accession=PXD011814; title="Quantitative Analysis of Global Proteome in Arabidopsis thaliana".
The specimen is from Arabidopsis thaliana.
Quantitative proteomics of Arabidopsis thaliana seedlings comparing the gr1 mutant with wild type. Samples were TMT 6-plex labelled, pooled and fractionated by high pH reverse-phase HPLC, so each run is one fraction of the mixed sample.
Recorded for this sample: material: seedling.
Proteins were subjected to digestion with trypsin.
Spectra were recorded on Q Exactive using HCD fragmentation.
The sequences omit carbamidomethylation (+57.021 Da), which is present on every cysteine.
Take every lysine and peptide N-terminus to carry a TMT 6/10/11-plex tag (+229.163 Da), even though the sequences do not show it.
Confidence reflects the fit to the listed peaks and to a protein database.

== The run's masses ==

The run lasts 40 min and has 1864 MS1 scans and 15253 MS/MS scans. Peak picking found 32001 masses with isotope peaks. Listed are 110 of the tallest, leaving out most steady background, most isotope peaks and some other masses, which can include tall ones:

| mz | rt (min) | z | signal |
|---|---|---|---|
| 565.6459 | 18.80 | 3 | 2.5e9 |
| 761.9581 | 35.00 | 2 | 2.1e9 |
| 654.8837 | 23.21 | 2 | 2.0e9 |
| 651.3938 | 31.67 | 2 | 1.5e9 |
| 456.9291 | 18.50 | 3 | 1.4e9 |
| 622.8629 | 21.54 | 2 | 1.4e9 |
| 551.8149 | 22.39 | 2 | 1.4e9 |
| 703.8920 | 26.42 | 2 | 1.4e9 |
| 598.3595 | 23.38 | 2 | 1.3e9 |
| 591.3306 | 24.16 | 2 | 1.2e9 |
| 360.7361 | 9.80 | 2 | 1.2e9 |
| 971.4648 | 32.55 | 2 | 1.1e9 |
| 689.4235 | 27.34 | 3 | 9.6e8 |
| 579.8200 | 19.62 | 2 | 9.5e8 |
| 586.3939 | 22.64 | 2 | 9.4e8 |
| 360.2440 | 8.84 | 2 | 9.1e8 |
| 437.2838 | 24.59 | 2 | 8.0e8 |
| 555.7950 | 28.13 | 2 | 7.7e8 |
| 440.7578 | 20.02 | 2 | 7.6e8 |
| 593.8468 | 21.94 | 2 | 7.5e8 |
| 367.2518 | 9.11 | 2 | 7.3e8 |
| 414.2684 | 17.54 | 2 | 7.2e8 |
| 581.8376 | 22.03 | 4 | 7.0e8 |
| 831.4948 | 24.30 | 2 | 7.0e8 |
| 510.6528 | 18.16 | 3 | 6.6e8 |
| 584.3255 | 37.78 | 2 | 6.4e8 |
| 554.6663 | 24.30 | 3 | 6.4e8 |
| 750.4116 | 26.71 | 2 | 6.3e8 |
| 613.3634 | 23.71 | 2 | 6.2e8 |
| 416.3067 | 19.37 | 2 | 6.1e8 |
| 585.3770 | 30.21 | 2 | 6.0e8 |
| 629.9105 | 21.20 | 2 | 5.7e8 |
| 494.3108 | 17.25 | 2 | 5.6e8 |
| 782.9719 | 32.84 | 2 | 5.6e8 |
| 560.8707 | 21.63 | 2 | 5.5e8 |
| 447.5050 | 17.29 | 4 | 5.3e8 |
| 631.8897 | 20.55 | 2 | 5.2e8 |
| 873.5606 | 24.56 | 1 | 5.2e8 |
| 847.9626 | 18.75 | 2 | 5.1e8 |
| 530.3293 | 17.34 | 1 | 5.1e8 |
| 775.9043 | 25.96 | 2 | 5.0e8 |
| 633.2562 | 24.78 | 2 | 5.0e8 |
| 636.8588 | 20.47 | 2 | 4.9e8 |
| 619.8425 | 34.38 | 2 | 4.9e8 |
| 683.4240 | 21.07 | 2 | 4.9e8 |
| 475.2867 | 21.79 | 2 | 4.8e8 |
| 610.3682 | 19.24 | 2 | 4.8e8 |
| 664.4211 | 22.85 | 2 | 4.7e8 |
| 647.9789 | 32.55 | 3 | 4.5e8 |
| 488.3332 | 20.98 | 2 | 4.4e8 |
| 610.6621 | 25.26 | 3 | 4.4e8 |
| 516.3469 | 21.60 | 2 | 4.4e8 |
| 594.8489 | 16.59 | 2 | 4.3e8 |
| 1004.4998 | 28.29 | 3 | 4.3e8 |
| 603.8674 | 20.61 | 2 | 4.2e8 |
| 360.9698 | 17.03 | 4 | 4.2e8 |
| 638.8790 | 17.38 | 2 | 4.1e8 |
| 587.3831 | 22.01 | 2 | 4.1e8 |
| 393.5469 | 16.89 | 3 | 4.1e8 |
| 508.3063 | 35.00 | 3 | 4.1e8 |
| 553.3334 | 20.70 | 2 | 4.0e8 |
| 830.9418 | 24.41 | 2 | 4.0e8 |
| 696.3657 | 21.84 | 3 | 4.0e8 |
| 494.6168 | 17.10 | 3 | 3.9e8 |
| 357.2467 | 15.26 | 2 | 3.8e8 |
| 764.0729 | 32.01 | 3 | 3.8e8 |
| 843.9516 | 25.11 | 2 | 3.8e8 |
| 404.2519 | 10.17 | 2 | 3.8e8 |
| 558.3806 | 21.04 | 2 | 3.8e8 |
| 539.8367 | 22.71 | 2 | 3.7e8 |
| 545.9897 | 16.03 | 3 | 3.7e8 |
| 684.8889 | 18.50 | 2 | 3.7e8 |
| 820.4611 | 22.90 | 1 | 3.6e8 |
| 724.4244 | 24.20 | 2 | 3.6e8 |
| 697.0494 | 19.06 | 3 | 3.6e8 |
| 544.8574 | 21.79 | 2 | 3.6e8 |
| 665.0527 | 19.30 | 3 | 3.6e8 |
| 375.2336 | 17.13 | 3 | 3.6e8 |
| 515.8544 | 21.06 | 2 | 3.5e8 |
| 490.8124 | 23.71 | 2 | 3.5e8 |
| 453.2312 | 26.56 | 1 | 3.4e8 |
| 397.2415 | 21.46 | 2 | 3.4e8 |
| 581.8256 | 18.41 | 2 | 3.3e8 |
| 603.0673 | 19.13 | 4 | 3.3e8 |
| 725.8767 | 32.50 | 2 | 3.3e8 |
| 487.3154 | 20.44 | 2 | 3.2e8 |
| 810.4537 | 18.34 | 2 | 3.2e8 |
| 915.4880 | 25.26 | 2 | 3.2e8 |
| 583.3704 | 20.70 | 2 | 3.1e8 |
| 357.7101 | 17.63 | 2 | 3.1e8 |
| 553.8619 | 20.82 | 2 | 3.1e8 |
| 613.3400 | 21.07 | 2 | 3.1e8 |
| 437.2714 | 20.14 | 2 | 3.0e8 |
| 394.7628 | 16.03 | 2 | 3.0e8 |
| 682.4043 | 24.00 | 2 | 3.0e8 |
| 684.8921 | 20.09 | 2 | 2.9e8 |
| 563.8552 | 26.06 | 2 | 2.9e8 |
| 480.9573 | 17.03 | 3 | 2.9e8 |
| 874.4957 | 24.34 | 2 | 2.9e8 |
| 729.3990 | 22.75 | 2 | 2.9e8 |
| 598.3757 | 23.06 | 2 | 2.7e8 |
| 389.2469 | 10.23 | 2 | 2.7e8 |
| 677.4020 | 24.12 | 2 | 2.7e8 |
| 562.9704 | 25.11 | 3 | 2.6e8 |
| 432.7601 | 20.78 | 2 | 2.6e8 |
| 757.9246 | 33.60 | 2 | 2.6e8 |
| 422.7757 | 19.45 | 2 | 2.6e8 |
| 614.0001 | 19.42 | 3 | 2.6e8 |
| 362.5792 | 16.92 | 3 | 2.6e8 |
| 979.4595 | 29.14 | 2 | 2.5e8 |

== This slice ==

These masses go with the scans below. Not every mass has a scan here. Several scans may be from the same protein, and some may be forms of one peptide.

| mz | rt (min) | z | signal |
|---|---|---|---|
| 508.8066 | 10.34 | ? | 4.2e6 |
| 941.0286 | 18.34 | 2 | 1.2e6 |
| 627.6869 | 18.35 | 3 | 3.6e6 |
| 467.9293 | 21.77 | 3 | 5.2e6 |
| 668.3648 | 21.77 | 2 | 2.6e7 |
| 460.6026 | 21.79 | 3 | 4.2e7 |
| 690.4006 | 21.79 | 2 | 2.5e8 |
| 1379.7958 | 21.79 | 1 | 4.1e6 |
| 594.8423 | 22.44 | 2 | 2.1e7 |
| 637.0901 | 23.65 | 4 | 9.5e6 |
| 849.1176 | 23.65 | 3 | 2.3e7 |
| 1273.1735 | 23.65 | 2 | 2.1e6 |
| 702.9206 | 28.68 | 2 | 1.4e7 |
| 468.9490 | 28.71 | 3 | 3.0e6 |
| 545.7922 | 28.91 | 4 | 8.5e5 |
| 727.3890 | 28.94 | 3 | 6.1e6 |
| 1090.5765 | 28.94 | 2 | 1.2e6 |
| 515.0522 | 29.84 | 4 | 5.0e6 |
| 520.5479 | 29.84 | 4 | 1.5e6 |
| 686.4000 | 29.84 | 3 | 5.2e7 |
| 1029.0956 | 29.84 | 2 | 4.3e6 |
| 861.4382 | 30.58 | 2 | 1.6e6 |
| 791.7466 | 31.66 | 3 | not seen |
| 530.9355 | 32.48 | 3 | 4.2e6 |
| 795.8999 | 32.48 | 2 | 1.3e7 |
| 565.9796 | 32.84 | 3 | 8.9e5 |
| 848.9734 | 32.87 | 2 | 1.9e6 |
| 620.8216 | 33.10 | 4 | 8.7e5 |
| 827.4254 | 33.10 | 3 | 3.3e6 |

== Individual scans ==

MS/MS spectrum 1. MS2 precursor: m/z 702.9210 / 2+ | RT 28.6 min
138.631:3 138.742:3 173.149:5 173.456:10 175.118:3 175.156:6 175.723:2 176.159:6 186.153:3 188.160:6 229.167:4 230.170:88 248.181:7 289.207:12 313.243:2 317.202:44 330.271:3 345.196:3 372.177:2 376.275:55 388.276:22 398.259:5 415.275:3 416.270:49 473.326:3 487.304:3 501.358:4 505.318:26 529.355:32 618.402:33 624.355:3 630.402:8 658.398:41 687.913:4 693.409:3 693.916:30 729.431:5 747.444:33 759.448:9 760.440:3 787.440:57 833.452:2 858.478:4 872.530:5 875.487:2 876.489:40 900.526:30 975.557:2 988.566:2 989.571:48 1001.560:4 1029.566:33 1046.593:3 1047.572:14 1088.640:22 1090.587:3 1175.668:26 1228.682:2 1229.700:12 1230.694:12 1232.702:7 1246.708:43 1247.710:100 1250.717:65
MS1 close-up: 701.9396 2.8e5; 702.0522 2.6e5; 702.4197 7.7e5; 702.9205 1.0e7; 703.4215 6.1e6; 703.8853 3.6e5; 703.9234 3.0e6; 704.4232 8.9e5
Peak annotations: 376.275 y1 +K, 505.318 y2 +E, 618.402 y3 +L, 747.444 y4 +E, 876.489 y5 +E, 989.571 y6 +L, 1088.640 y7 +V, 317.202 b1 +S, 416.270 b2 +V, 529.355 b3 +L, 658.398 b4 +E, 787.440 b5 +E, 900.526 b6 +L, 1029.566 b7 +E, 487.304 y2-H2O, 729.431 y4-H2O, 858.478 y5-H2O, 398.259 b2-H2O, 289.207 a1, 388.276 a2, 501.358 a3, 630.402 a4, 759.448 a5, 872.530 a6, 693.916 precursor-H2O(2+), 372.177 int LEE, 230.170 cleaved tag
Match: SVLEELEK
Reliability: 99%
From: Hypersensitive-induced response protein 4 (HIR4, Q9FHM7)

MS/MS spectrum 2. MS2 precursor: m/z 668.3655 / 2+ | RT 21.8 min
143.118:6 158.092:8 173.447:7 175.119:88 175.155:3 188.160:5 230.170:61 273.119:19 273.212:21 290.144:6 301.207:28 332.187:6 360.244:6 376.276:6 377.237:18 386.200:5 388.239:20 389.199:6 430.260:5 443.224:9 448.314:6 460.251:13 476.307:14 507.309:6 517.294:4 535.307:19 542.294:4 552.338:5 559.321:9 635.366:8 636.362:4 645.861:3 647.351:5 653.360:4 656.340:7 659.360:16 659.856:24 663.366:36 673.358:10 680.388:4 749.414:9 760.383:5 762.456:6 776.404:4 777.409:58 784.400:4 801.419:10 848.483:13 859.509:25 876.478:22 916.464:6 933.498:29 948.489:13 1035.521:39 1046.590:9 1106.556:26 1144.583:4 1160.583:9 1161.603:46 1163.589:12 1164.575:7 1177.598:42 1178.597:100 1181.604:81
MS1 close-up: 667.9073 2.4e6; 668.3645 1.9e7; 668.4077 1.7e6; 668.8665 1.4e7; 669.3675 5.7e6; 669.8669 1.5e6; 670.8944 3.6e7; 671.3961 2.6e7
Peak annotations: 175.119 y1 +R, 290.144 y2 +D, 460.251 y4 +GL, 559.321 y5 +V, 673.358 y6 +N, 801.419 y7 +Q, 948.489 y8 +F, 1035.521 y9 +S, 301.207 b1 +A, 388.239 b2 +S, 535.307 b3 +F, 663.366 b4 +Q, 777.409 b5 +N, 876.478 b6 +V, 933.498 b7 +G, 1046.590 b8 +L, 1161.603 b9 +D, 158.092 y1-NH3, 273.119 y2-NH3, 386.200 y3-NH3, 443.224 y4-NH3, 542.294 y5-NH3, 656.340 y6-NH3, 784.400 y7-NH3, 517.294 b3-H2O, 760.383 b5-NH3, 916.464 b7-NH3, 1144.583 b9-NH3, 273.212 a1, 360.244 a2, 507.309 a3, 635.366 a4, 749.414 a5, 848.483 a6, 659.360 precursor-H2O(2+), 659.856 precursor-NH3(2+), 230.170 cleaved tag
Match: ASFQNVGLDR
Reliability: 99%
From: Peroxidase 32 (PER32, Q9LHB9)

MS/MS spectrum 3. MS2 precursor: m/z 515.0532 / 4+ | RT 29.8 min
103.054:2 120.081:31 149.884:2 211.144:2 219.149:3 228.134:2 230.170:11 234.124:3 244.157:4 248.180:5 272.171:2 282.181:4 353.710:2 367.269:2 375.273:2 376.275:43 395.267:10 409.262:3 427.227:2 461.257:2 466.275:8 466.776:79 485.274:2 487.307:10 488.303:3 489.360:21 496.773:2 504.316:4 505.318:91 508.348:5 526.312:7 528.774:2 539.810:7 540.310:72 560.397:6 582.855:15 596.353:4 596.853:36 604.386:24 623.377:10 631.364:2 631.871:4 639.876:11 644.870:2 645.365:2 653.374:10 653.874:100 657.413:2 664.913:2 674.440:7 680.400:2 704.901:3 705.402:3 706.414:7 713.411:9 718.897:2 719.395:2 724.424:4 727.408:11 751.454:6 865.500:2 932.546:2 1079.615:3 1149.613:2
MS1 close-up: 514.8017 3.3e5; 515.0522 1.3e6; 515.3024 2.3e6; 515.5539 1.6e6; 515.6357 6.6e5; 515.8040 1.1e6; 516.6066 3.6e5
Peak annotations: 376.275 y1 +K, 505.318 y2 +E, 604.386 y3 +V, 751.454 y4 +F, 865.500 y5 +N, 409.262 b3(2+) +TKE, 932.546 b4 +D, 466.776 b4(2+), 1079.615 b5 +F, 540.310 b5(2+), 596.853 b6(2+) +I, 653.874 b7(2+) +N, 727.408 b8(2+) +F, 487.307 y2-H2O, 244.157 y2-H2O(2+), 644.870 b7-H2O(2+), 645.365 b7-NH3(2+), 718.897 b8-NH3(2+), 228.134 int IN, 120.081 immonium F, 230.170 cleaved tag, 719.395 b8-NH3(2+) isotope
Match: TKEDFINFVEK
Reliability: 99%
From: Protein disulfide isomerase-like 1-2 (PDIL1-2, Q9SRG3)

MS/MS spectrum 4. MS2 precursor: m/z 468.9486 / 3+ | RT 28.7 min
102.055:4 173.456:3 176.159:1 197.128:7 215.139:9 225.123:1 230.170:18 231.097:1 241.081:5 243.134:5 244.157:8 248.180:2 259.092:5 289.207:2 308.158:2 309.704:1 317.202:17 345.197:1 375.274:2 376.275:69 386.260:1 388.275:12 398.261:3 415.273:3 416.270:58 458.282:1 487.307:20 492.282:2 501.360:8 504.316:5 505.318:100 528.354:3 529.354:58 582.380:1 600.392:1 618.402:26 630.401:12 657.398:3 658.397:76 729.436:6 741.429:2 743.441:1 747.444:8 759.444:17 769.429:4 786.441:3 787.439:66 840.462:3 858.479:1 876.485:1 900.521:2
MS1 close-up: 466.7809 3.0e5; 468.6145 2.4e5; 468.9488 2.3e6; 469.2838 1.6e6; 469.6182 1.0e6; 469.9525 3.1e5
The same neutral mass as scan 1, at another charge and at about the same time. The peaks in common include scan 1's b4, b5, b6, y1, y2, y3, y4 and y5.
Peak annotations: 376.275 y1 +K, 505.318 y2 +E, 618.402 y3 +L, 309.704 y3(2+), 747.444 y4 +E, 876.485 y5 +E, 317.202 b1 +S, 416.270 b2 +V, 529.354 b3 +L, 658.397 b4 +E, 787.439 b5 +E, 900.521 b6 +L, 487.307 y2-H2O, 244.157 y2-H2O(2+), 600.392 y3-H2O, 729.436 y4-H2O, 858.479 y5-H2O, 398.261 b2-H2O, 769.429 b5-H2O, 289.207 a1, 388.275 a2, 501.360 a3, 630.401 a4, 759.444 a5, 215.139 int LE-CO, 225.123 int LE-H2O, 231.097 int EE-CO, 241.081 int EE-H2O, 243.134 int LE, 259.092 int EE, 102.055 immonium E, 230.170 cleaved tag
Match: SVLEELEK
Reliability: 99%
From: Hypersensitive-induced response protein 4 (HIR4, Q9FHM7)

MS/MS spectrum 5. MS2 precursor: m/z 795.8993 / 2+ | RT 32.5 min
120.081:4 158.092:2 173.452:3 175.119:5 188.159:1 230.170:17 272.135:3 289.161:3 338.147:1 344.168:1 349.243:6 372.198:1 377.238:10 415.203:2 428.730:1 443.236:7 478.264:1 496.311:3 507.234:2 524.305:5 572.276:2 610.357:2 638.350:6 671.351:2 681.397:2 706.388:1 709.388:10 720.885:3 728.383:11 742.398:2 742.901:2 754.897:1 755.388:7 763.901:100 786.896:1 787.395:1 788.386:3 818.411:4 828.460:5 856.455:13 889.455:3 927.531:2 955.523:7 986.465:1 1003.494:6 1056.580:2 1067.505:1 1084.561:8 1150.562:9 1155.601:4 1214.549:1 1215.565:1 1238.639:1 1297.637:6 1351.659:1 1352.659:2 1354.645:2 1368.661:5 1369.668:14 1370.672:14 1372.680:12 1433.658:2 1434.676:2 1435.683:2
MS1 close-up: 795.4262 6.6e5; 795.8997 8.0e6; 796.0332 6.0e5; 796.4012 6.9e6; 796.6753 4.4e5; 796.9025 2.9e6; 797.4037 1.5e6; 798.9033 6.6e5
Peak annotations: 175.119 y1 +R, 289.161 y2 +N, 507.234 y4 +AM(ox), 1214.549 y10, 377.238 b1 +F, 524.305 b2 +F, 638.350 b3 +N, 709.388 b4 +A, 856.455 b5 +F, 955.523 b6 +V, 1084.561 b7 +E, 1155.601 b8 +A, 158.092 y1-NH3, 272.135 y2-NH3, 372.198 y3-CH4SO, 443.236 y4-CH4SO, 572.276 y5-CH4SO, 818.411 y7-CH4SO, 889.455 y8-CH4SO, 1003.494 y9-CH4SO, 1150.562 y10-CH4SO, 1238.639 b9-CH4SO, 349.243 a1, 496.311 a2, 610.357 a3, 828.460 a5, 927.531 a6, 763.901 precursor-CH4SO(2+), 786.896 precursor-H2O(2+), 120.081 immonium F, 230.170 cleaved tag, 787.395 precursor-H2O(2+) isotope
Match: FFNAFVEAM(ox)NR
Reliability: 99%
From: Peroxidase 32 (PER32, Q9LHB9) (or a close relative)

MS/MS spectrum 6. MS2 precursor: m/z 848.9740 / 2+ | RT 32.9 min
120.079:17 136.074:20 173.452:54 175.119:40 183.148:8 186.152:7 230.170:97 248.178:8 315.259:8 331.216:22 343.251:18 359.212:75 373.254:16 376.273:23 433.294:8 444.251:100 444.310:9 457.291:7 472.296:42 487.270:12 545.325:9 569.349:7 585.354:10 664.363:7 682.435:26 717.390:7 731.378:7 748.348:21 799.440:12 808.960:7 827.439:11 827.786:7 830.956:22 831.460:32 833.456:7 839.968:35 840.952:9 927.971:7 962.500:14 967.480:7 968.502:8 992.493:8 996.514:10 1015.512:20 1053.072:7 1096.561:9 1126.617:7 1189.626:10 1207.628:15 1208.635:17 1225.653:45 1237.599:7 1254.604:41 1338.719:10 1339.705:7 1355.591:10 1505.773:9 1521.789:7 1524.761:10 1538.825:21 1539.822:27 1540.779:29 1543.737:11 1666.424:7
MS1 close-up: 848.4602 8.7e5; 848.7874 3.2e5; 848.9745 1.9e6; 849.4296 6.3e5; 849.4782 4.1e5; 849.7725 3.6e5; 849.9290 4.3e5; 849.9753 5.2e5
Peak annotations: 175.119 y1 +R, 373.254 y3 +VV, 968.502 y8, 1096.561 y9 +Q, 359.212 b1 +E, 487.270 b2 +Q, 799.440 b5 +IQA, 962.500 b6 +Y, 1208.635 b8 +VF, 1521.789 b11 +DVV, 717.390 y6-NH3, 331.216 a1, 120.079 immonium F, 136.074 immonium Y
Match: EQIQAYVFDVVR picked at isotope +1
Reliability: 90%
From: Hypersensitive-induced response protein 4 (HIR4, Q9FHM7)

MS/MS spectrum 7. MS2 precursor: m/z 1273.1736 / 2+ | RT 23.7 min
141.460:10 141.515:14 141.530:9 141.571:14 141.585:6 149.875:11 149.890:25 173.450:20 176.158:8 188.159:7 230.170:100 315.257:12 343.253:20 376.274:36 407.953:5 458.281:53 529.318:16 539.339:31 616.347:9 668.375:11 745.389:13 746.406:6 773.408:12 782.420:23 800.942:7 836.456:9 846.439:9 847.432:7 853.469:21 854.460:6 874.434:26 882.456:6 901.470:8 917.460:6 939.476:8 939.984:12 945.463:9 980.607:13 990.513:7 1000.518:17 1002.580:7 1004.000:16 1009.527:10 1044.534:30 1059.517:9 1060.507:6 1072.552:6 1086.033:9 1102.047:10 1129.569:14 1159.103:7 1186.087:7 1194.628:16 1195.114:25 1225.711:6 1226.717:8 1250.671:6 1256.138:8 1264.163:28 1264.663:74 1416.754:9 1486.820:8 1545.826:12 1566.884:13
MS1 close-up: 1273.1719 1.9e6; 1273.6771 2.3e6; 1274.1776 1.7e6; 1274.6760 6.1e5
Peak annotations: 376.274 y1 +K, 539.339 y2 +Y, 668.375 y3 +E, 782.420 y4 +N, 853.469 y5 +A, 1000.518 y6 +F, 1129.569 y7 +E, 1486.820 y8 +K, 800.942 y9(2+) +N, 836.456 y10(2+) +A, 1044.534 y14(2+), 1102.047 y15(2+) +D, 343.253 b1 +I, 458.281 b2 +D, 529.318 b3 +A, 616.347 b4 +S, 745.389 b5 +E, 874.434 b6 +E, 945.463 b7 +A, 1059.517 b8 +N, 1416.754 b9 +K, 1545.826 b10 +E, 773.408 b10(2+), 882.456 b12(2+) +FA, 939.476 b13(2+) +N, 1004.000 b14(2+) +E, 315.257 a1, 846.439 a6, 1264.163 precursor-H2O(2+), 1264.663 precursor-NH3(2+), 230.170 cleaved tag, 939.984 b13(2+) isotope
Match: IDASEEANKEFANEYK
Reliability: 99%
From: Protein disulfide isomerase-like 1-2 (PDIL1-2, Q9SRG3)

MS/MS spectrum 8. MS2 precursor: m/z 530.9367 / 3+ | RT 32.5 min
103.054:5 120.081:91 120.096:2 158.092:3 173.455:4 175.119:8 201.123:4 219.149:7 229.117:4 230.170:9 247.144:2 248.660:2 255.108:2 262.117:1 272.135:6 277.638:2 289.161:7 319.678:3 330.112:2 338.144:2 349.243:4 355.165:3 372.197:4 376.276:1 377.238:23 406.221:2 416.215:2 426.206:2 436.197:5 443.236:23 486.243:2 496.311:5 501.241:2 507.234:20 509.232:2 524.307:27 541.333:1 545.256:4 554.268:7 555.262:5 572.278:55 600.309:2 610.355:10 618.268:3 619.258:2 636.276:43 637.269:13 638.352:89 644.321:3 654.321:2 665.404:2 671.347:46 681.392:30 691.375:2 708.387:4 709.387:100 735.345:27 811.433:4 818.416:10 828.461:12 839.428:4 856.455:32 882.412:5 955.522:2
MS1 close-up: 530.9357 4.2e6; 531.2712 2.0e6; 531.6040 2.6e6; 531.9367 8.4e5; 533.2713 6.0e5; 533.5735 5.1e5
The same neutral mass as scan 5, at another charge and at about the same time. Shared peaks include scan 5's b2, b3, b4, b5, b6, y1, y2 and y4.
Peak annotations: 175.119 y1 +R, 289.161 y2 +N, 436.197 y3 +M(ox), 507.234 y4 +A, 636.276 y5 +E, 735.345 y6 +V, 882.412 y7 +F, 377.238 b1 +F, 524.307 b2 +F, 638.352 b3 +N, 709.387 b4 +A, 856.455 b5 +F, 955.522 b6 +V, 158.092 y1-NH3, 272.135 y2-NH3, 372.197 y3-CH4SO, 443.236 y4-CH4SO, 572.278 y5-CH4SO, 618.268 y5-H2O, 671.347 y6-CH4SO, 818.416 y7-CH4SO, 691.375 b4-H2O, 839.428 b5-NH3, 349.243 a1, 496.311 a2, 610.355 a3, 681.392 a4, 828.461 a5, 201.123 int VE-CO, 219.149 int FV-CO, 229.117 int VE, 247.144 int FV, 262.117 int FN, 120.081 immonium F, 230.170 cleaved tag
Match: FFNAFVEAM(ox)NR
Reliability: 99%
From: Peroxidase 32 (PER32, Q9LHB9) (or a close relative)

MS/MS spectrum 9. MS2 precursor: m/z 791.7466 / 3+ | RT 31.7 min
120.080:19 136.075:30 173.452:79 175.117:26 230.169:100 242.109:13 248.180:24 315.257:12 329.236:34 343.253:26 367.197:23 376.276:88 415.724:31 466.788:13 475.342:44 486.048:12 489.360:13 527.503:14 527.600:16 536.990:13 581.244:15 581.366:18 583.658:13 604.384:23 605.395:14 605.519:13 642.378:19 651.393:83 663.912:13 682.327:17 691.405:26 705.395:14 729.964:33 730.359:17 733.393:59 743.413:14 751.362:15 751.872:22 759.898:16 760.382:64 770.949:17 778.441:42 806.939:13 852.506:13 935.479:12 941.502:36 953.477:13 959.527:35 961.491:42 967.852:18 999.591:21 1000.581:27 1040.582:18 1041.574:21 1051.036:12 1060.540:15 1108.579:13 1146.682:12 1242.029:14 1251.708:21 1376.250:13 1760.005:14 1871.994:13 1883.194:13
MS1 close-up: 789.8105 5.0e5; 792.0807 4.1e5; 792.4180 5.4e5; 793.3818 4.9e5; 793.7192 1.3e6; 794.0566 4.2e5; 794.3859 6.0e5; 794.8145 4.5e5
Peak annotations: 376.276 y1 +K, 475.342 y2 +V, 604.384 y3 +E, 778.441 y5 +SS, 941.502 y6 +Y, 1040.582 y7 +V, 329.236 b1 +V, 733.393 b4 +PFC, 961.491 b6 +PM, 1060.540 b7 +V, 705.395 a4, 120.080 immonium F, 136.075 immonium Y, 230.169 cleaved tag
Match: VPFCPMVGSEVYSSEVK
Reliability: 99%
From: RuvB-like protein 1 (RIN1, Q9FMR9)

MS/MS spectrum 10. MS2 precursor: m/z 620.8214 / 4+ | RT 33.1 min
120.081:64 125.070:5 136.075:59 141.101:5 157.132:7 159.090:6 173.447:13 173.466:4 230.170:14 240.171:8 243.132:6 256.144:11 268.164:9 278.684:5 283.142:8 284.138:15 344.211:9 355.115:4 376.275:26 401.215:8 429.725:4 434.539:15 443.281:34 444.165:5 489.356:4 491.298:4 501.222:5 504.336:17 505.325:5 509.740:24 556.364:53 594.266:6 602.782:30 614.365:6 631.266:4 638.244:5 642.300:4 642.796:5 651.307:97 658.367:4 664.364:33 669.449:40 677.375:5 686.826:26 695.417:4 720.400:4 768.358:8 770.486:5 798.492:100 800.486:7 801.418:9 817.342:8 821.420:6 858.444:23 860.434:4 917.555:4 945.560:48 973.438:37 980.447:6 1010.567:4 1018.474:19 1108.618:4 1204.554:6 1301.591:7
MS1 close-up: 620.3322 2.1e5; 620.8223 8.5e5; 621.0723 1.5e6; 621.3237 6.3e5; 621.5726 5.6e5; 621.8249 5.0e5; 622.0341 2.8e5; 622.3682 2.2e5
Peak annotations: 376.275 y1 +K, 504.336 y2 +Q, 664.364 y3 +C, 801.418 y4 +H, 401.215 y4(2+), 858.444 y5 +G, 429.725 y5(2+), 1018.474 y6 +C, 509.740 y6(2+), 1204.554 y7 +W, 602.782 y7(2+), 651.307 y8(2+) +P, 434.539 y8(3+), 686.826 y9(2+) +A, 768.358 y10(2+) +Y, 642.300 y13(3+) +LEF, 344.211 b1 +N, 443.281 b2 +V, 556.364 b3 +L, 669.449 b4 +L, 798.492 b5 +E, 945.560 b6 +F, 1108.618 b7 +Y, 501.222 y6-NH3(2+), 594.266 y7-NH3(2+), 642.796 y8-NH3(2+), 980.447 b14-NH3(2+), 243.132 int LE, 256.144 int PW-CO, 284.138 int PW, 355.115 int CGH, 120.081 immonium F, 136.075 immonium Y, 159.090 immonium W, 230.170 cleaved tag
Match: NVLLEFYAPWCGHCQK
Reliability: 50%
Also possible: NVLIEFYAPWCGHCQK (confidence 50%)
I/L variants: identical fragment masses.
From: Protein disulfide isomerase-like 1-2 (PDIL1-2, Q9SRG3) (or a close relative)

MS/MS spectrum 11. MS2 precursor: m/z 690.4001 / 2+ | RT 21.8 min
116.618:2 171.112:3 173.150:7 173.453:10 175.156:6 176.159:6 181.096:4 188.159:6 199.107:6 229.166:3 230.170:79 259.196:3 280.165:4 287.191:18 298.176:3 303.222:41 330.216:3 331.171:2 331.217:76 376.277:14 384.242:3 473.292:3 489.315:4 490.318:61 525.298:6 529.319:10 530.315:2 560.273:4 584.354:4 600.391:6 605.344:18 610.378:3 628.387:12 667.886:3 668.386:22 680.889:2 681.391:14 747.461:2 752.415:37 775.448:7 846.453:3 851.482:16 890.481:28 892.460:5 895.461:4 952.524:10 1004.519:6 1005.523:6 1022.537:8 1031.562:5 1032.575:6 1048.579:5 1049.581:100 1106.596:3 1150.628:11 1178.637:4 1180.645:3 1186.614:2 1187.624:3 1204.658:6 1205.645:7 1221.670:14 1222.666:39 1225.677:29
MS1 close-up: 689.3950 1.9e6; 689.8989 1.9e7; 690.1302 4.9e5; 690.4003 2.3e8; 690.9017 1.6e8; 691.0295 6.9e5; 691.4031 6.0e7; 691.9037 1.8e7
Peak annotations: 376.277 y1 +K, 490.318 y2 +N, 605.344 y3 +D, 752.415 y4 +F, 851.482 y5 +V, 952.524 y6 +T, 1049.581 y7 +P, 525.298 y7(2+), 331.217 b1 +T, 529.319 b3 +PT, 628.387 b4 +V, 775.448 b5 +F, 890.481 b6 +D, 1004.519 b7 +N, 473.292 y2-NH3, 1031.562 y7-H2O, 610.378 b4-H2O, 303.222 a1, 600.391 a4, 747.461 a5, 681.391 precursor-H2O(2+), 171.112 int PT-CO, 181.096 int PT-H2O, 199.107 int PT, 280.165 int PTV-H2O, 298.176 int PTV, 560.273 int PTVFD, 230.170 cleaved tag, 1005.523 b7 isotope
Match: TPTVFDNK
Reliability: 99%
From: Peroxidase 32 (PER32, Q9LHB9) (or a close relative)

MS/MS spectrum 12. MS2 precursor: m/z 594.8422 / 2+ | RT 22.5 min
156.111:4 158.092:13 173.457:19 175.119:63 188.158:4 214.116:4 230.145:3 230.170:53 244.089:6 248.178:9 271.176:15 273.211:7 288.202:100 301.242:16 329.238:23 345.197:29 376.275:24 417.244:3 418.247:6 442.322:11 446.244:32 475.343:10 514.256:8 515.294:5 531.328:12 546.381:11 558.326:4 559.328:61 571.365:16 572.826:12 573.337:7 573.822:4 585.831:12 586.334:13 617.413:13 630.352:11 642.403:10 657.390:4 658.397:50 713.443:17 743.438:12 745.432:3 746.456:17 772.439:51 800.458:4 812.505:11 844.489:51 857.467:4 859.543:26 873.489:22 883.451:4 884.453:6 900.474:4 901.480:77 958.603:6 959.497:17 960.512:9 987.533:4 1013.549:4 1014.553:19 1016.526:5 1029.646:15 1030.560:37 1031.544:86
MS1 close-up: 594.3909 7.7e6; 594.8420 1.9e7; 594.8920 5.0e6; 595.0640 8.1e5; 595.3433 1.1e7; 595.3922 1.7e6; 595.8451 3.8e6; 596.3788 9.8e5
Peak annotations: 175.119 y1 +R, 288.202 y2 +L, 417.244 y3 +E, 630.352 y5 +VN, 743.438 y6 +I, 844.489 y7 +T, 345.197 b1 +D, 446.244 b2 +T, 559.328 b3 +I, 658.397 b4 +V, 772.439 b5 +N, 901.480 b6 +E, 158.092 y1-NH3, 271.176 y2-NH3, 514.256 y4-NH3, 884.453 b6-NH3, 418.247 a2, 531.328 a3, 873.489 a6, 585.831 precursor-H2O(2+), 586.334 precursor-NH3(2+), 214.116 int VN, 230.170 cleaved tag
Match: DTIVNELR
Reliability: 99%
From: Peroxidase 32 (PER32, Q9LHB9) (or a close relative)

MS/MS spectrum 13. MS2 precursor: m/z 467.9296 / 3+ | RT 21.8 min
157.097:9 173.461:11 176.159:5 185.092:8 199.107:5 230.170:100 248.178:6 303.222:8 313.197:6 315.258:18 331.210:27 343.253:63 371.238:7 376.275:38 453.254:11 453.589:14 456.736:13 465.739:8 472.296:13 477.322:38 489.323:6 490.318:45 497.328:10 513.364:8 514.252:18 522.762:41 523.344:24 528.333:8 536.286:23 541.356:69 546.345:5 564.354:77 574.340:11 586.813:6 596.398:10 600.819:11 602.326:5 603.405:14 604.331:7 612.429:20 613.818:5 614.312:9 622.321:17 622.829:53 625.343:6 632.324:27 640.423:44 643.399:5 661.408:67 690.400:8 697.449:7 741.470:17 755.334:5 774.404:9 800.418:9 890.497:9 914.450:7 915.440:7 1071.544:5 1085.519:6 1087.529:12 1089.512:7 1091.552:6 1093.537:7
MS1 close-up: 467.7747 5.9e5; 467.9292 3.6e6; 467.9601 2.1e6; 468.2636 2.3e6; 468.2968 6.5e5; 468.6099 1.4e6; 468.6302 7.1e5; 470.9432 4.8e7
Peak annotations: 376.275 y1 +K, 490.318 y2 +N, 536.286 y7(2+), 303.222 a1, 230.170 cleaved tag
Match: TPTVFDNK, carrying a sodium ion in place of a proton (+21.982 Da) at an undetermined site
Reliability: 40%
From: Peroxidase 32 (PER32, Q9LHB9) (or a close relative), if the peptide is right

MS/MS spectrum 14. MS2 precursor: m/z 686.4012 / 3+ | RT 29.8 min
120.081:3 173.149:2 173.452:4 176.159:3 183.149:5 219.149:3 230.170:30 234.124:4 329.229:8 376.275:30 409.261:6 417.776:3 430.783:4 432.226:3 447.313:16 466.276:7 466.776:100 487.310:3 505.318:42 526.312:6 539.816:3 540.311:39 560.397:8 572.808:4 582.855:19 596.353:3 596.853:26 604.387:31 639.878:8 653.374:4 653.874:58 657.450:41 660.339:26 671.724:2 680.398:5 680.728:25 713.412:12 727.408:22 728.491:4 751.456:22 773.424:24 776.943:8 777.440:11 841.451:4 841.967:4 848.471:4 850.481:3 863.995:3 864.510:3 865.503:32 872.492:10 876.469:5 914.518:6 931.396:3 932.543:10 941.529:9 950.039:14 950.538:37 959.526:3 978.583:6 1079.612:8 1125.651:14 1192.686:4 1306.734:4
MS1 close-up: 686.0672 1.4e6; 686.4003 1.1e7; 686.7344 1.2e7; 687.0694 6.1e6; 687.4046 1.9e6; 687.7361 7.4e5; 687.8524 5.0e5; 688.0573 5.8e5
Same neutral mass as scan 3, at another charge and at about the same time. Recurring here: scan 3's b6(2+), b7(2+), b8(2+), y1, y2, y3, y4 and y5.
Peak annotations: 376.275 y1 +K, 505.318 y2 +E, 604.387 y3 +V, 751.456 y4 +F, 865.503 y5 +N, 978.583 y6 +I, 1125.651 y7 +F, 863.995 y10(2+) +KED, 409.261 b3(2+) +TKE, 932.543 b4 +D, 466.776 b4(2+), 1079.612 b5 +F, 540.311 b5(2+), 596.853 b6(2+) +I, 1306.734 b7 +N, 653.874 b7(2+), 727.408 b8(2+) +F, 776.943 b9(2+) +V, 487.310 y2-H2O, 848.471 y5-NH3, 680.398 precursor-H2O(3+), 680.728 precursor-NH3(3+), 120.081 immonium F, 230.170 cleaved tag, 777.440 b9(2+) isotope
Match: TKEDFINFVEK
Reliability: 99%
From: Protein disulfide isomerase-like 1-2 (PDIL1-2, Q9SRG3)

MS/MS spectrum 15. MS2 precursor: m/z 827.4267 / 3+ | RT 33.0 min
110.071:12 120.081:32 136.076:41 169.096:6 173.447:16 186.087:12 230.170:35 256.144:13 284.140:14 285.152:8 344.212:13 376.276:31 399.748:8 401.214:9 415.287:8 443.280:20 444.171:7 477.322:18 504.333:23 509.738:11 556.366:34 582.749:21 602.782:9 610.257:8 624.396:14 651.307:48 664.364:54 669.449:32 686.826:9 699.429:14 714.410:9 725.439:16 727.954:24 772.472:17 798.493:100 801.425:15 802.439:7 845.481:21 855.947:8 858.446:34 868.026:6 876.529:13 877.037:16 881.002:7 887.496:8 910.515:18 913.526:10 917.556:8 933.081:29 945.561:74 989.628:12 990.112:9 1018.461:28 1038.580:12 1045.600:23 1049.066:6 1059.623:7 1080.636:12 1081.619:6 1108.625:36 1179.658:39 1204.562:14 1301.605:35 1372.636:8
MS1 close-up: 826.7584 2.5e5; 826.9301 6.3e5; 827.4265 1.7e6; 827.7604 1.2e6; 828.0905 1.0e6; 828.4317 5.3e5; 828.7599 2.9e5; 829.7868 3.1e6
Peak annotations: 376.276 y1 +K, 504.333 y2 +Q, 664.364 y3 +C, 801.425 y4 +H, 401.214 y4(2+), 858.446 y5 +G, 509.738 y6(2+) +C, 1204.562 y7 +W, 602.782 y7(2+), 1301.605 y8 +P, 651.307 y8(2+), 1372.636 y9 +A, 686.826 y9(2+), 344.212 b1 +N, 443.280 b2 +V, 556.366 b3 +L, 669.449 b4 +L, 798.493 b5 +E, 945.561 b6 +F, 1108.625 b7 +Y, 1179.658 b8 +A, 415.287 a2, 169.096 int AP, 256.144 int PW-CO, 284.140 int PW, 444.171 int PWC, 110.071 immonium H, 120.081 immonium F, 136.076 immonium Y, 230.170 cleaved tag
Match: NVLLEFYAPWCGHCQK
Reliability: 50%
Also possible: NVLIEFYAPWCGHCQK (confidence 50%)
I/L variants: identical fragment masses.
From: Protein disulfide isomerase-like 1-2 (PDIL1-2, Q9SRG3) (or a close relative)

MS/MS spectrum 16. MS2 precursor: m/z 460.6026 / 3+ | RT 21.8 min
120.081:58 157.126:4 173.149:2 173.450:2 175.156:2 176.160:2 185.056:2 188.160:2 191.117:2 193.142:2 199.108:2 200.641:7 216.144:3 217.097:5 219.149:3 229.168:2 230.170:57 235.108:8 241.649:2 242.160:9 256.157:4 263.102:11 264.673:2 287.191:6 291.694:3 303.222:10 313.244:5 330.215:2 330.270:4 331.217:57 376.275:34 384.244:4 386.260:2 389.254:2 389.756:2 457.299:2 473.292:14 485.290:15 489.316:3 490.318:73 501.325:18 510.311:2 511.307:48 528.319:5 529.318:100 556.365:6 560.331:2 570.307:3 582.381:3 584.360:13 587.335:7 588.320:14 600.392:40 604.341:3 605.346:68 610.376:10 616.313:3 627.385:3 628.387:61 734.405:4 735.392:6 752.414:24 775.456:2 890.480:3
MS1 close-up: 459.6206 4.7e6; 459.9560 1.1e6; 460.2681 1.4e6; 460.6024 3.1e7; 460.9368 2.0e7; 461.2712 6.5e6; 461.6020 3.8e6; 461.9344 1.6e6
The same neutral mass as scan 11, at another charge and at about the same time. The peaks in common include that scan's b3, b4, b5, b6, y1, y2, y3 and y4.
Peak annotations: 376.275 y1 +K, 490.318 y2 +N, 605.346 y3 +D, 752.414 y4 +F, 331.217 b1 +T, 529.318 b3 +PT, 628.387 b4 +V, 775.456 b5 +F, 890.480 b6 +D, 473.292 y2-NH3, 587.335 y3-H2O, 588.320 y3-NH3, 734.405 y4-H2O, 735.392 y4-NH3, 511.307 b3-H2O, 610.376 b4-H2O, 303.222 a1, 501.325 a3, 600.392 a4, 199.108 int PT, 235.108 int FD-CO, 263.102 int FD, 120.081 immonium F, 230.170 cleaved tag
Match: TPTVFDNK
Reliability: 99%
From: Peroxidase 32 (PER32, Q9LHB9) (or a close relative)

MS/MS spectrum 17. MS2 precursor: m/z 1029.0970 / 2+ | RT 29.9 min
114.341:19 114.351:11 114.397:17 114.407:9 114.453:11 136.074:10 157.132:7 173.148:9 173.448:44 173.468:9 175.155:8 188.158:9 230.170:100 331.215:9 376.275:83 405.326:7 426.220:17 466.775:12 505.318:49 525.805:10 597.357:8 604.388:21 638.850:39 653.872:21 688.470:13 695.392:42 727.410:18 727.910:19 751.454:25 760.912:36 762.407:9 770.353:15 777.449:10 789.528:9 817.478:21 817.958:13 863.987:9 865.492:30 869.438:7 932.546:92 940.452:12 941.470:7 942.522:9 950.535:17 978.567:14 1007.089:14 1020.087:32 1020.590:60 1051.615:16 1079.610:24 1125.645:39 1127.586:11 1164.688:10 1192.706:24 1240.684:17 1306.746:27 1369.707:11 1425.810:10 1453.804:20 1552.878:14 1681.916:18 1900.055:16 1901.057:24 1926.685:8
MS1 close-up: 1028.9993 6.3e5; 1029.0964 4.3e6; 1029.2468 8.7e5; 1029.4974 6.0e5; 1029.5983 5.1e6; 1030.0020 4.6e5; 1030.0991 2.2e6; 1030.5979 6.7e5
The same neutral mass as scan 14, in a different charge state and at about the same time. The peaks in common include scan 14's y1, y2, y3, y4, y5, y6, y7 and y10(2+).
Peak annotations: 376.275 y1 +K, 505.318 y2 +E, 604.388 y3 +V, 751.454 y4 +F, 865.492 y5 +N, 978.567 y6 +I, 1125.645 y7 +F, 1240.684 y8 +D, 1369.707 y9 +E, 863.987 y10(2+) +K, 331.215 b1 +T, 688.470 b2 +K, 932.546 b4 +ED, 1079.610 b5 +F, 1192.706 b6 +I, 1306.746 b7 +N, 653.872 b7(2+), 1453.804 b8 +F, 727.410 b8(2+), 1552.878 b9 +V, 1681.916 b10 +E, 789.528 a3, 1051.615 a5, 1425.810 a8, 1020.087 precursor-H2O(2+), 1020.590 precursor-NH3(2+), 230.170 cleaved tag, 727.910 b8(2+) isotope
Match: TKEDFINFVEK
Reliability: 99%
From: Protein disulfide isomerase-like 1-2 (PDIL1-2, Q9SRG3)

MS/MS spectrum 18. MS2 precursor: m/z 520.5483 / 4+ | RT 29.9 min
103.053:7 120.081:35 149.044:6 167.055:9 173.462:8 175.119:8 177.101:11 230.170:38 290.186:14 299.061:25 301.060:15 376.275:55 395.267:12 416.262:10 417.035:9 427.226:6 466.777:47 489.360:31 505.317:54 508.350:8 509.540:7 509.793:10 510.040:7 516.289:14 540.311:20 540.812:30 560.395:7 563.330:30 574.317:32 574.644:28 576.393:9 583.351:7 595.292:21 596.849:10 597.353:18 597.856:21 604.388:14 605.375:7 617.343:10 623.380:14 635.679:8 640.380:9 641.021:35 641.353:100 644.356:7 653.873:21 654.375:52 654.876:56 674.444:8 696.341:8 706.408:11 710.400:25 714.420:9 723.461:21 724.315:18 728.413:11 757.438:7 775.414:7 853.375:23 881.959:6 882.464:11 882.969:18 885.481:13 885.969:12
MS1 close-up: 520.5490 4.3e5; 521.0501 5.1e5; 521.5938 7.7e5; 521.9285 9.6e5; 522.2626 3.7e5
Peak annotations: -
Match: no confident match

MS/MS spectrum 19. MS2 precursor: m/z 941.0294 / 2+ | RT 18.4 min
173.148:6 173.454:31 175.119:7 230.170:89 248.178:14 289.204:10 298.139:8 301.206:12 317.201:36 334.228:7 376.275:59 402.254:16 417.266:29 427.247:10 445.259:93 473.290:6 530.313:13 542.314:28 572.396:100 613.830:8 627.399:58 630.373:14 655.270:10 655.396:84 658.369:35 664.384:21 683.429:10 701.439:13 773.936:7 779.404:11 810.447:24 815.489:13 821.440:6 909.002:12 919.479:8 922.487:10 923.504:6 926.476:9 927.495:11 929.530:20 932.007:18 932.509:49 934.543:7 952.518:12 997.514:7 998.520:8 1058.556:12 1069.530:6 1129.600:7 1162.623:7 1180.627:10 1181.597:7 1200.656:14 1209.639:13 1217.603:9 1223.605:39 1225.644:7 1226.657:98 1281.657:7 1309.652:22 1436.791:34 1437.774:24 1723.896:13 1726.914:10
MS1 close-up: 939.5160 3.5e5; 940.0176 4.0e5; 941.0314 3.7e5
Peak annotations: 376.275 y1 +K, 572.396 y3 +PV, 701.439 y4 +E, 815.489 y5 +N, 929.530 y6 +N, 1058.556 y7 +E, 1129.600 y8 +A, 1226.657 y9 +P, 613.830 y9(2+), 1436.791 y11 +PI, 317.201 b1 +S, 445.259 b2 +Q, 542.314 b3 +P, 655.396 b4 +I, 952.518 b7 +PAE, 1180.627 b9 +NN, 1309.652 b10 +E, 683.429 y4-H2O, 1209.639 y9-NH3, 427.247 b2-H2O, 289.204 a1, 417.266 a2, 627.399 a4, 1281.657 a10, 932.509 precursor-NH3(2+), 298.139 int PAE, 655.270 int PAENNE, 230.170 cleaved tag
Match: SQPIPAENNEPVK
Reliability: 99%
From: Protein disulfide isomerase-like 1-2 (PDIL1-2, Q9SRG3) (or a close relative)

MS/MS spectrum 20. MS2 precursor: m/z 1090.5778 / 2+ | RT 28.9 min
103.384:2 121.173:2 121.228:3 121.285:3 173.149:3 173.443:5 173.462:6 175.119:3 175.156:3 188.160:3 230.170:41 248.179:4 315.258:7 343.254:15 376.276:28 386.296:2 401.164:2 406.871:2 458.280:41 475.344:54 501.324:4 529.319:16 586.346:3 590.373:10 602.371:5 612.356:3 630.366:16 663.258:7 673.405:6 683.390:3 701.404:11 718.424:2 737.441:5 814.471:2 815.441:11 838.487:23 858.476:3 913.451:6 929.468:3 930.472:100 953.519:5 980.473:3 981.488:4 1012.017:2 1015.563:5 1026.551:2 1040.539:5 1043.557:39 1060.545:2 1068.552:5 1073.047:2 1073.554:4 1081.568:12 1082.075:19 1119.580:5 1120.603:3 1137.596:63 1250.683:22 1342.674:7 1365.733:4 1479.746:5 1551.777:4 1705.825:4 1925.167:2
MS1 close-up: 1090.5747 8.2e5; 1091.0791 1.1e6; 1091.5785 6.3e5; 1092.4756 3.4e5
Peak annotations: 376.276 y1 +K, 475.344 y2 +V, 590.373 y3 +D, 737.441 y4 +F, 838.487 y5 +T, 953.519 y6 +D, 1040.539 y7 +S, 1137.596 y8 +P, 1250.683 y9 +I, 1479.746 y11 +ND, 343.254 b1 +L, 458.280 b2 +D, 529.319 b3 +A, 630.366 b4 +T, 701.404 b5 +A, 815.441 b6 +N, 930.472 b7 +D, 1043.557 b8 +I, 1342.674 b11 +PSD, 1705.825 b14 +TFD, 1119.580 y8-H2O, 612.356 b4-H2O, 683.390 b5-H2O, 913.451 b7-NH3, 315.258 a1, 501.324 a3, 602.371 a4, 673.405 a5, 1015.563 a8, 1081.568 precursor-H2O(2+), 1082.075 precursor-NH3(2+), 401.164 int PSDT, 663.258 int PSDTFD, 230.170 cleaved tag
Match: LDATANDIPSDTFDVK
Reliability: 99%
From: Protein disulfide isomerase-like 1-2 (PDIL1-2, Q9SRG3)

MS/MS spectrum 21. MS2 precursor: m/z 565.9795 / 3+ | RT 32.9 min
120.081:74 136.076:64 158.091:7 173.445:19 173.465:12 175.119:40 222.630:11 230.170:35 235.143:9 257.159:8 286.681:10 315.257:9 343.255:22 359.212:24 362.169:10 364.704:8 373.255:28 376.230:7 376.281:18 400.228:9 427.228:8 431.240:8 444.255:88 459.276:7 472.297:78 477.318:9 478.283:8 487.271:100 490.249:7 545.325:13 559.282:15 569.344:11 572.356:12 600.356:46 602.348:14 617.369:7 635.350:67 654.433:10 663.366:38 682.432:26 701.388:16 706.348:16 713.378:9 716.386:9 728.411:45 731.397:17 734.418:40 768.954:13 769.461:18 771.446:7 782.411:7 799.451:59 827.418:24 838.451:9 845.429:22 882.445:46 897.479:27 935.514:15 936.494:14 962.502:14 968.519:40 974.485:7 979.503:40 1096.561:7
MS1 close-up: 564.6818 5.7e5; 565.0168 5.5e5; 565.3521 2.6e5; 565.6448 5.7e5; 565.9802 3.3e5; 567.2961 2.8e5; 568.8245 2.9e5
Peak annotations: 175.119 y1 +R, 373.255 y3 +VV, 635.350 y5 +FD, 734.418 y6 +V, 897.479 y7 +Y, 968.519 y8 +A, 359.212 b1 +E, 487.271 b2 +Q, 600.356 b3 +I, 728.411 b4 +Q, 799.451 b5 +A, 158.091 y1-NH3, 257.159 y2-NH3, 459.276 a2, 572.356 a3, 362.169 int VFD, 120.081 immonium F, 136.076 immonium Y, 230.170 cleaved tag
Match: EQIQAYVFDVVR
Reliability: 99%
From: Hypersensitive-induced response protein 4 (HIR4, Q9FHM7)

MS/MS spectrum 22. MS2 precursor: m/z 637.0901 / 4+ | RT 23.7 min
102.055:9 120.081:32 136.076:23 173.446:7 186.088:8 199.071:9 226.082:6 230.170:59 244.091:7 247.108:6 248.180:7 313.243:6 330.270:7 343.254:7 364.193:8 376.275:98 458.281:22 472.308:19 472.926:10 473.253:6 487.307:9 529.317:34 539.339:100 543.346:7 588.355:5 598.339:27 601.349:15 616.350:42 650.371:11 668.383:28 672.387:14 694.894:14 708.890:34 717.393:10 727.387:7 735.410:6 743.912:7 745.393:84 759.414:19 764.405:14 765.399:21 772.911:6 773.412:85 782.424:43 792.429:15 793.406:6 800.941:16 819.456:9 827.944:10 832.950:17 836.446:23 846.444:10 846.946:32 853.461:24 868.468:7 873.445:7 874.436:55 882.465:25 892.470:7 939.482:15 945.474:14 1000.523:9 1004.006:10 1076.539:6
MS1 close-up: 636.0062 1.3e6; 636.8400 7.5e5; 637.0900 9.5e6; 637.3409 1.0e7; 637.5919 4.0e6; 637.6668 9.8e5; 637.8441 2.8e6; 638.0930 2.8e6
Same neutral mass as scan 7, at another charge and at about the same time. The peaks in common include scan 7's b14(2+), y1, y2, y3, y4, y5, y6 and y9(2+).
Peak annotations: 376.275 y1 +K, 539.339 y2 +Y, 668.383 y3 +E, 782.424 y4 +N, 853.461 y5 +A, 1000.523 y6 +F, 743.912 y8(2+) +KE, 800.941 y9(2+) +N, 343.254 b1 +I, 458.281 b2 +D, 529.317 b3 +A, 616.350 b4 +S, 745.393 b5 +E, 874.436 b6 +E, 945.474 b7 +A, 708.890 b9(2+) +NK, 773.412 b10(2+) +E, 846.946 b11(2+) +F, 882.465 b12(2+) +A, 939.482 b13(2+) +N, 1004.006 b14(2+) +E, 650.371 y3-H2O, 765.399 y4-NH3, 735.410 y8-NH3(2+), 792.429 y9-NH3(2+), 827.944 y10-NH3(2+), 892.470 y11-NH3(2+), 598.339 b4-H2O, 727.387 b5-H2O, 1076.539 b15-H2O(2+), 588.355 a4, 717.393 a5, 846.444 a6, 186.088 int AN, 226.082 int NE-H2O, 244.091 int NE, 472.308 int NK, 487.307 int KE, 543.346 int ANK, 601.349 int NKE, 672.387 int EANK, 102.055 immonium E, 120.081 immonium F, 136.076 immonium Y, 230.170 cleaved tag
Match: IDASEEANKEFANEYK
Reliability: 99%
From: Protein disulfide isomerase-like 1-2 (PDIL1-2, Q9SRG3)

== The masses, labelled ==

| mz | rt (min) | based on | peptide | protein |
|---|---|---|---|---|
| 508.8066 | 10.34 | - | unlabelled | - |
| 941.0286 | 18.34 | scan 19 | SQPIPAENNEPVK | PDIL1-2 (or a close relative) |
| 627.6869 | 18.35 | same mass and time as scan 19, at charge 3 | SQPIPAENNEPVK | PDIL1-2 (or a close relative) |
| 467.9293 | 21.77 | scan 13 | TPTVFDNK with a sodium ion in place of a proton (+21.982 Da) (unlocalised) (only a guess) | PER32 (or a close relative), if the peptide is right |
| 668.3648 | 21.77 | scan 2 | ASFQNVGLDR | PER32 |
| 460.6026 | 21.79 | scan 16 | TPTVFDNK | PER32 (or a close relative) |
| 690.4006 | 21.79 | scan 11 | TPTVFDNK | PER32 (or a close relative) |
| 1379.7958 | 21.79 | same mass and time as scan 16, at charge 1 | TPTVFDNK | PER32 (or a close relative) |
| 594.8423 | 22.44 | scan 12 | DTIVNELR | PER32 (or a close relative) |
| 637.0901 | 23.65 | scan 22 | IDASEEANKEFANEYK | PDIL1-2 |
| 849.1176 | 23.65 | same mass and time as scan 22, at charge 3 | IDASEEANKEFANEYK | PDIL1-2 |
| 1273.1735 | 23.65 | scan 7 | IDASEEANKEFANEYK | PDIL1-2 |
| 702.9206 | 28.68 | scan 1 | SVLEELEK | HIR4 |
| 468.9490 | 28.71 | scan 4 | SVLEELEK | HIR4 |
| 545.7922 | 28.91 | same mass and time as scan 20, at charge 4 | LDATANDIPSDTFDVK | PDIL1-2 |
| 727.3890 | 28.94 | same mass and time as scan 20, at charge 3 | LDATANDIPSDTFDVK | PDIL1-2 |
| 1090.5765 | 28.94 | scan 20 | LDATANDIPSDTFDVK | PDIL1-2 |
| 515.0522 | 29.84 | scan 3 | TKEDFINFVEK | PDIL1-2 |
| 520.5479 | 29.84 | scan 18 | unlabelled | - |
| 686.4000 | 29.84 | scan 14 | TKEDFINFVEK | PDIL1-2 |
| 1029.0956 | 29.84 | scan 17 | TKEDFINFVEK | PDIL1-2 |
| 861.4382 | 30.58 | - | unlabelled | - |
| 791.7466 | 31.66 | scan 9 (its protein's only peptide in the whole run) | VPFCPMVGSEVYSSEVK | RIN1 (rests on one peptide) |
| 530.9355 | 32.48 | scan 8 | FFNAFVEAM(ox)NR | PER32 (or a close relative) |
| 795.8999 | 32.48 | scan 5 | FFNAFVEAM(ox)NR | PER32 (or a close relative) |
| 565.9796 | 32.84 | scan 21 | EQIQAYVFDVVR | HIR4 |
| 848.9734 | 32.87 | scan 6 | EQIQAYVFDVVR picked at isotope +1 | HIR4 |
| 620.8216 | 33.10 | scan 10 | NVLLEFYAPWCGHCQK (I or L uncertain) | PDIL1-2 (or a close relative) |
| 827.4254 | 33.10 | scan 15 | NVLLEFYAPWCGHCQK (I or L uncertain) | PDIL1-2 (or a close relative) |

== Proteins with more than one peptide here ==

- Scans 1, 4, 6 and 21: 2 peptides of Hypersensitive-induced response protein 4 (HIR4, Q9FHM7). These scans cover residues 97-108 and 129-136 of its 292 residues.
- Scans 2, 5, 8, 11, 12 and 16: 4 peptides of Peroxidase 32 (PER32, Q9LHB9). These scans cover residues 49-56, 179-188, 254-261 and 302-312 of its 352 residues. 3 of the peptides could also come from a close relative. Scan 13 may belong here too.
- Scans 3, 7, 10, 14, 15, 17, 19, 20 and 22: 5 peptides of Protein disulfide isomerase-like 1-2 (PDIL1-2, Q9SRG3). These scans cover residues 87-102, 363-375, 392-407, 430-445 and 467-477 of its 508 residues. 2 of the peptides could also come from a close relative.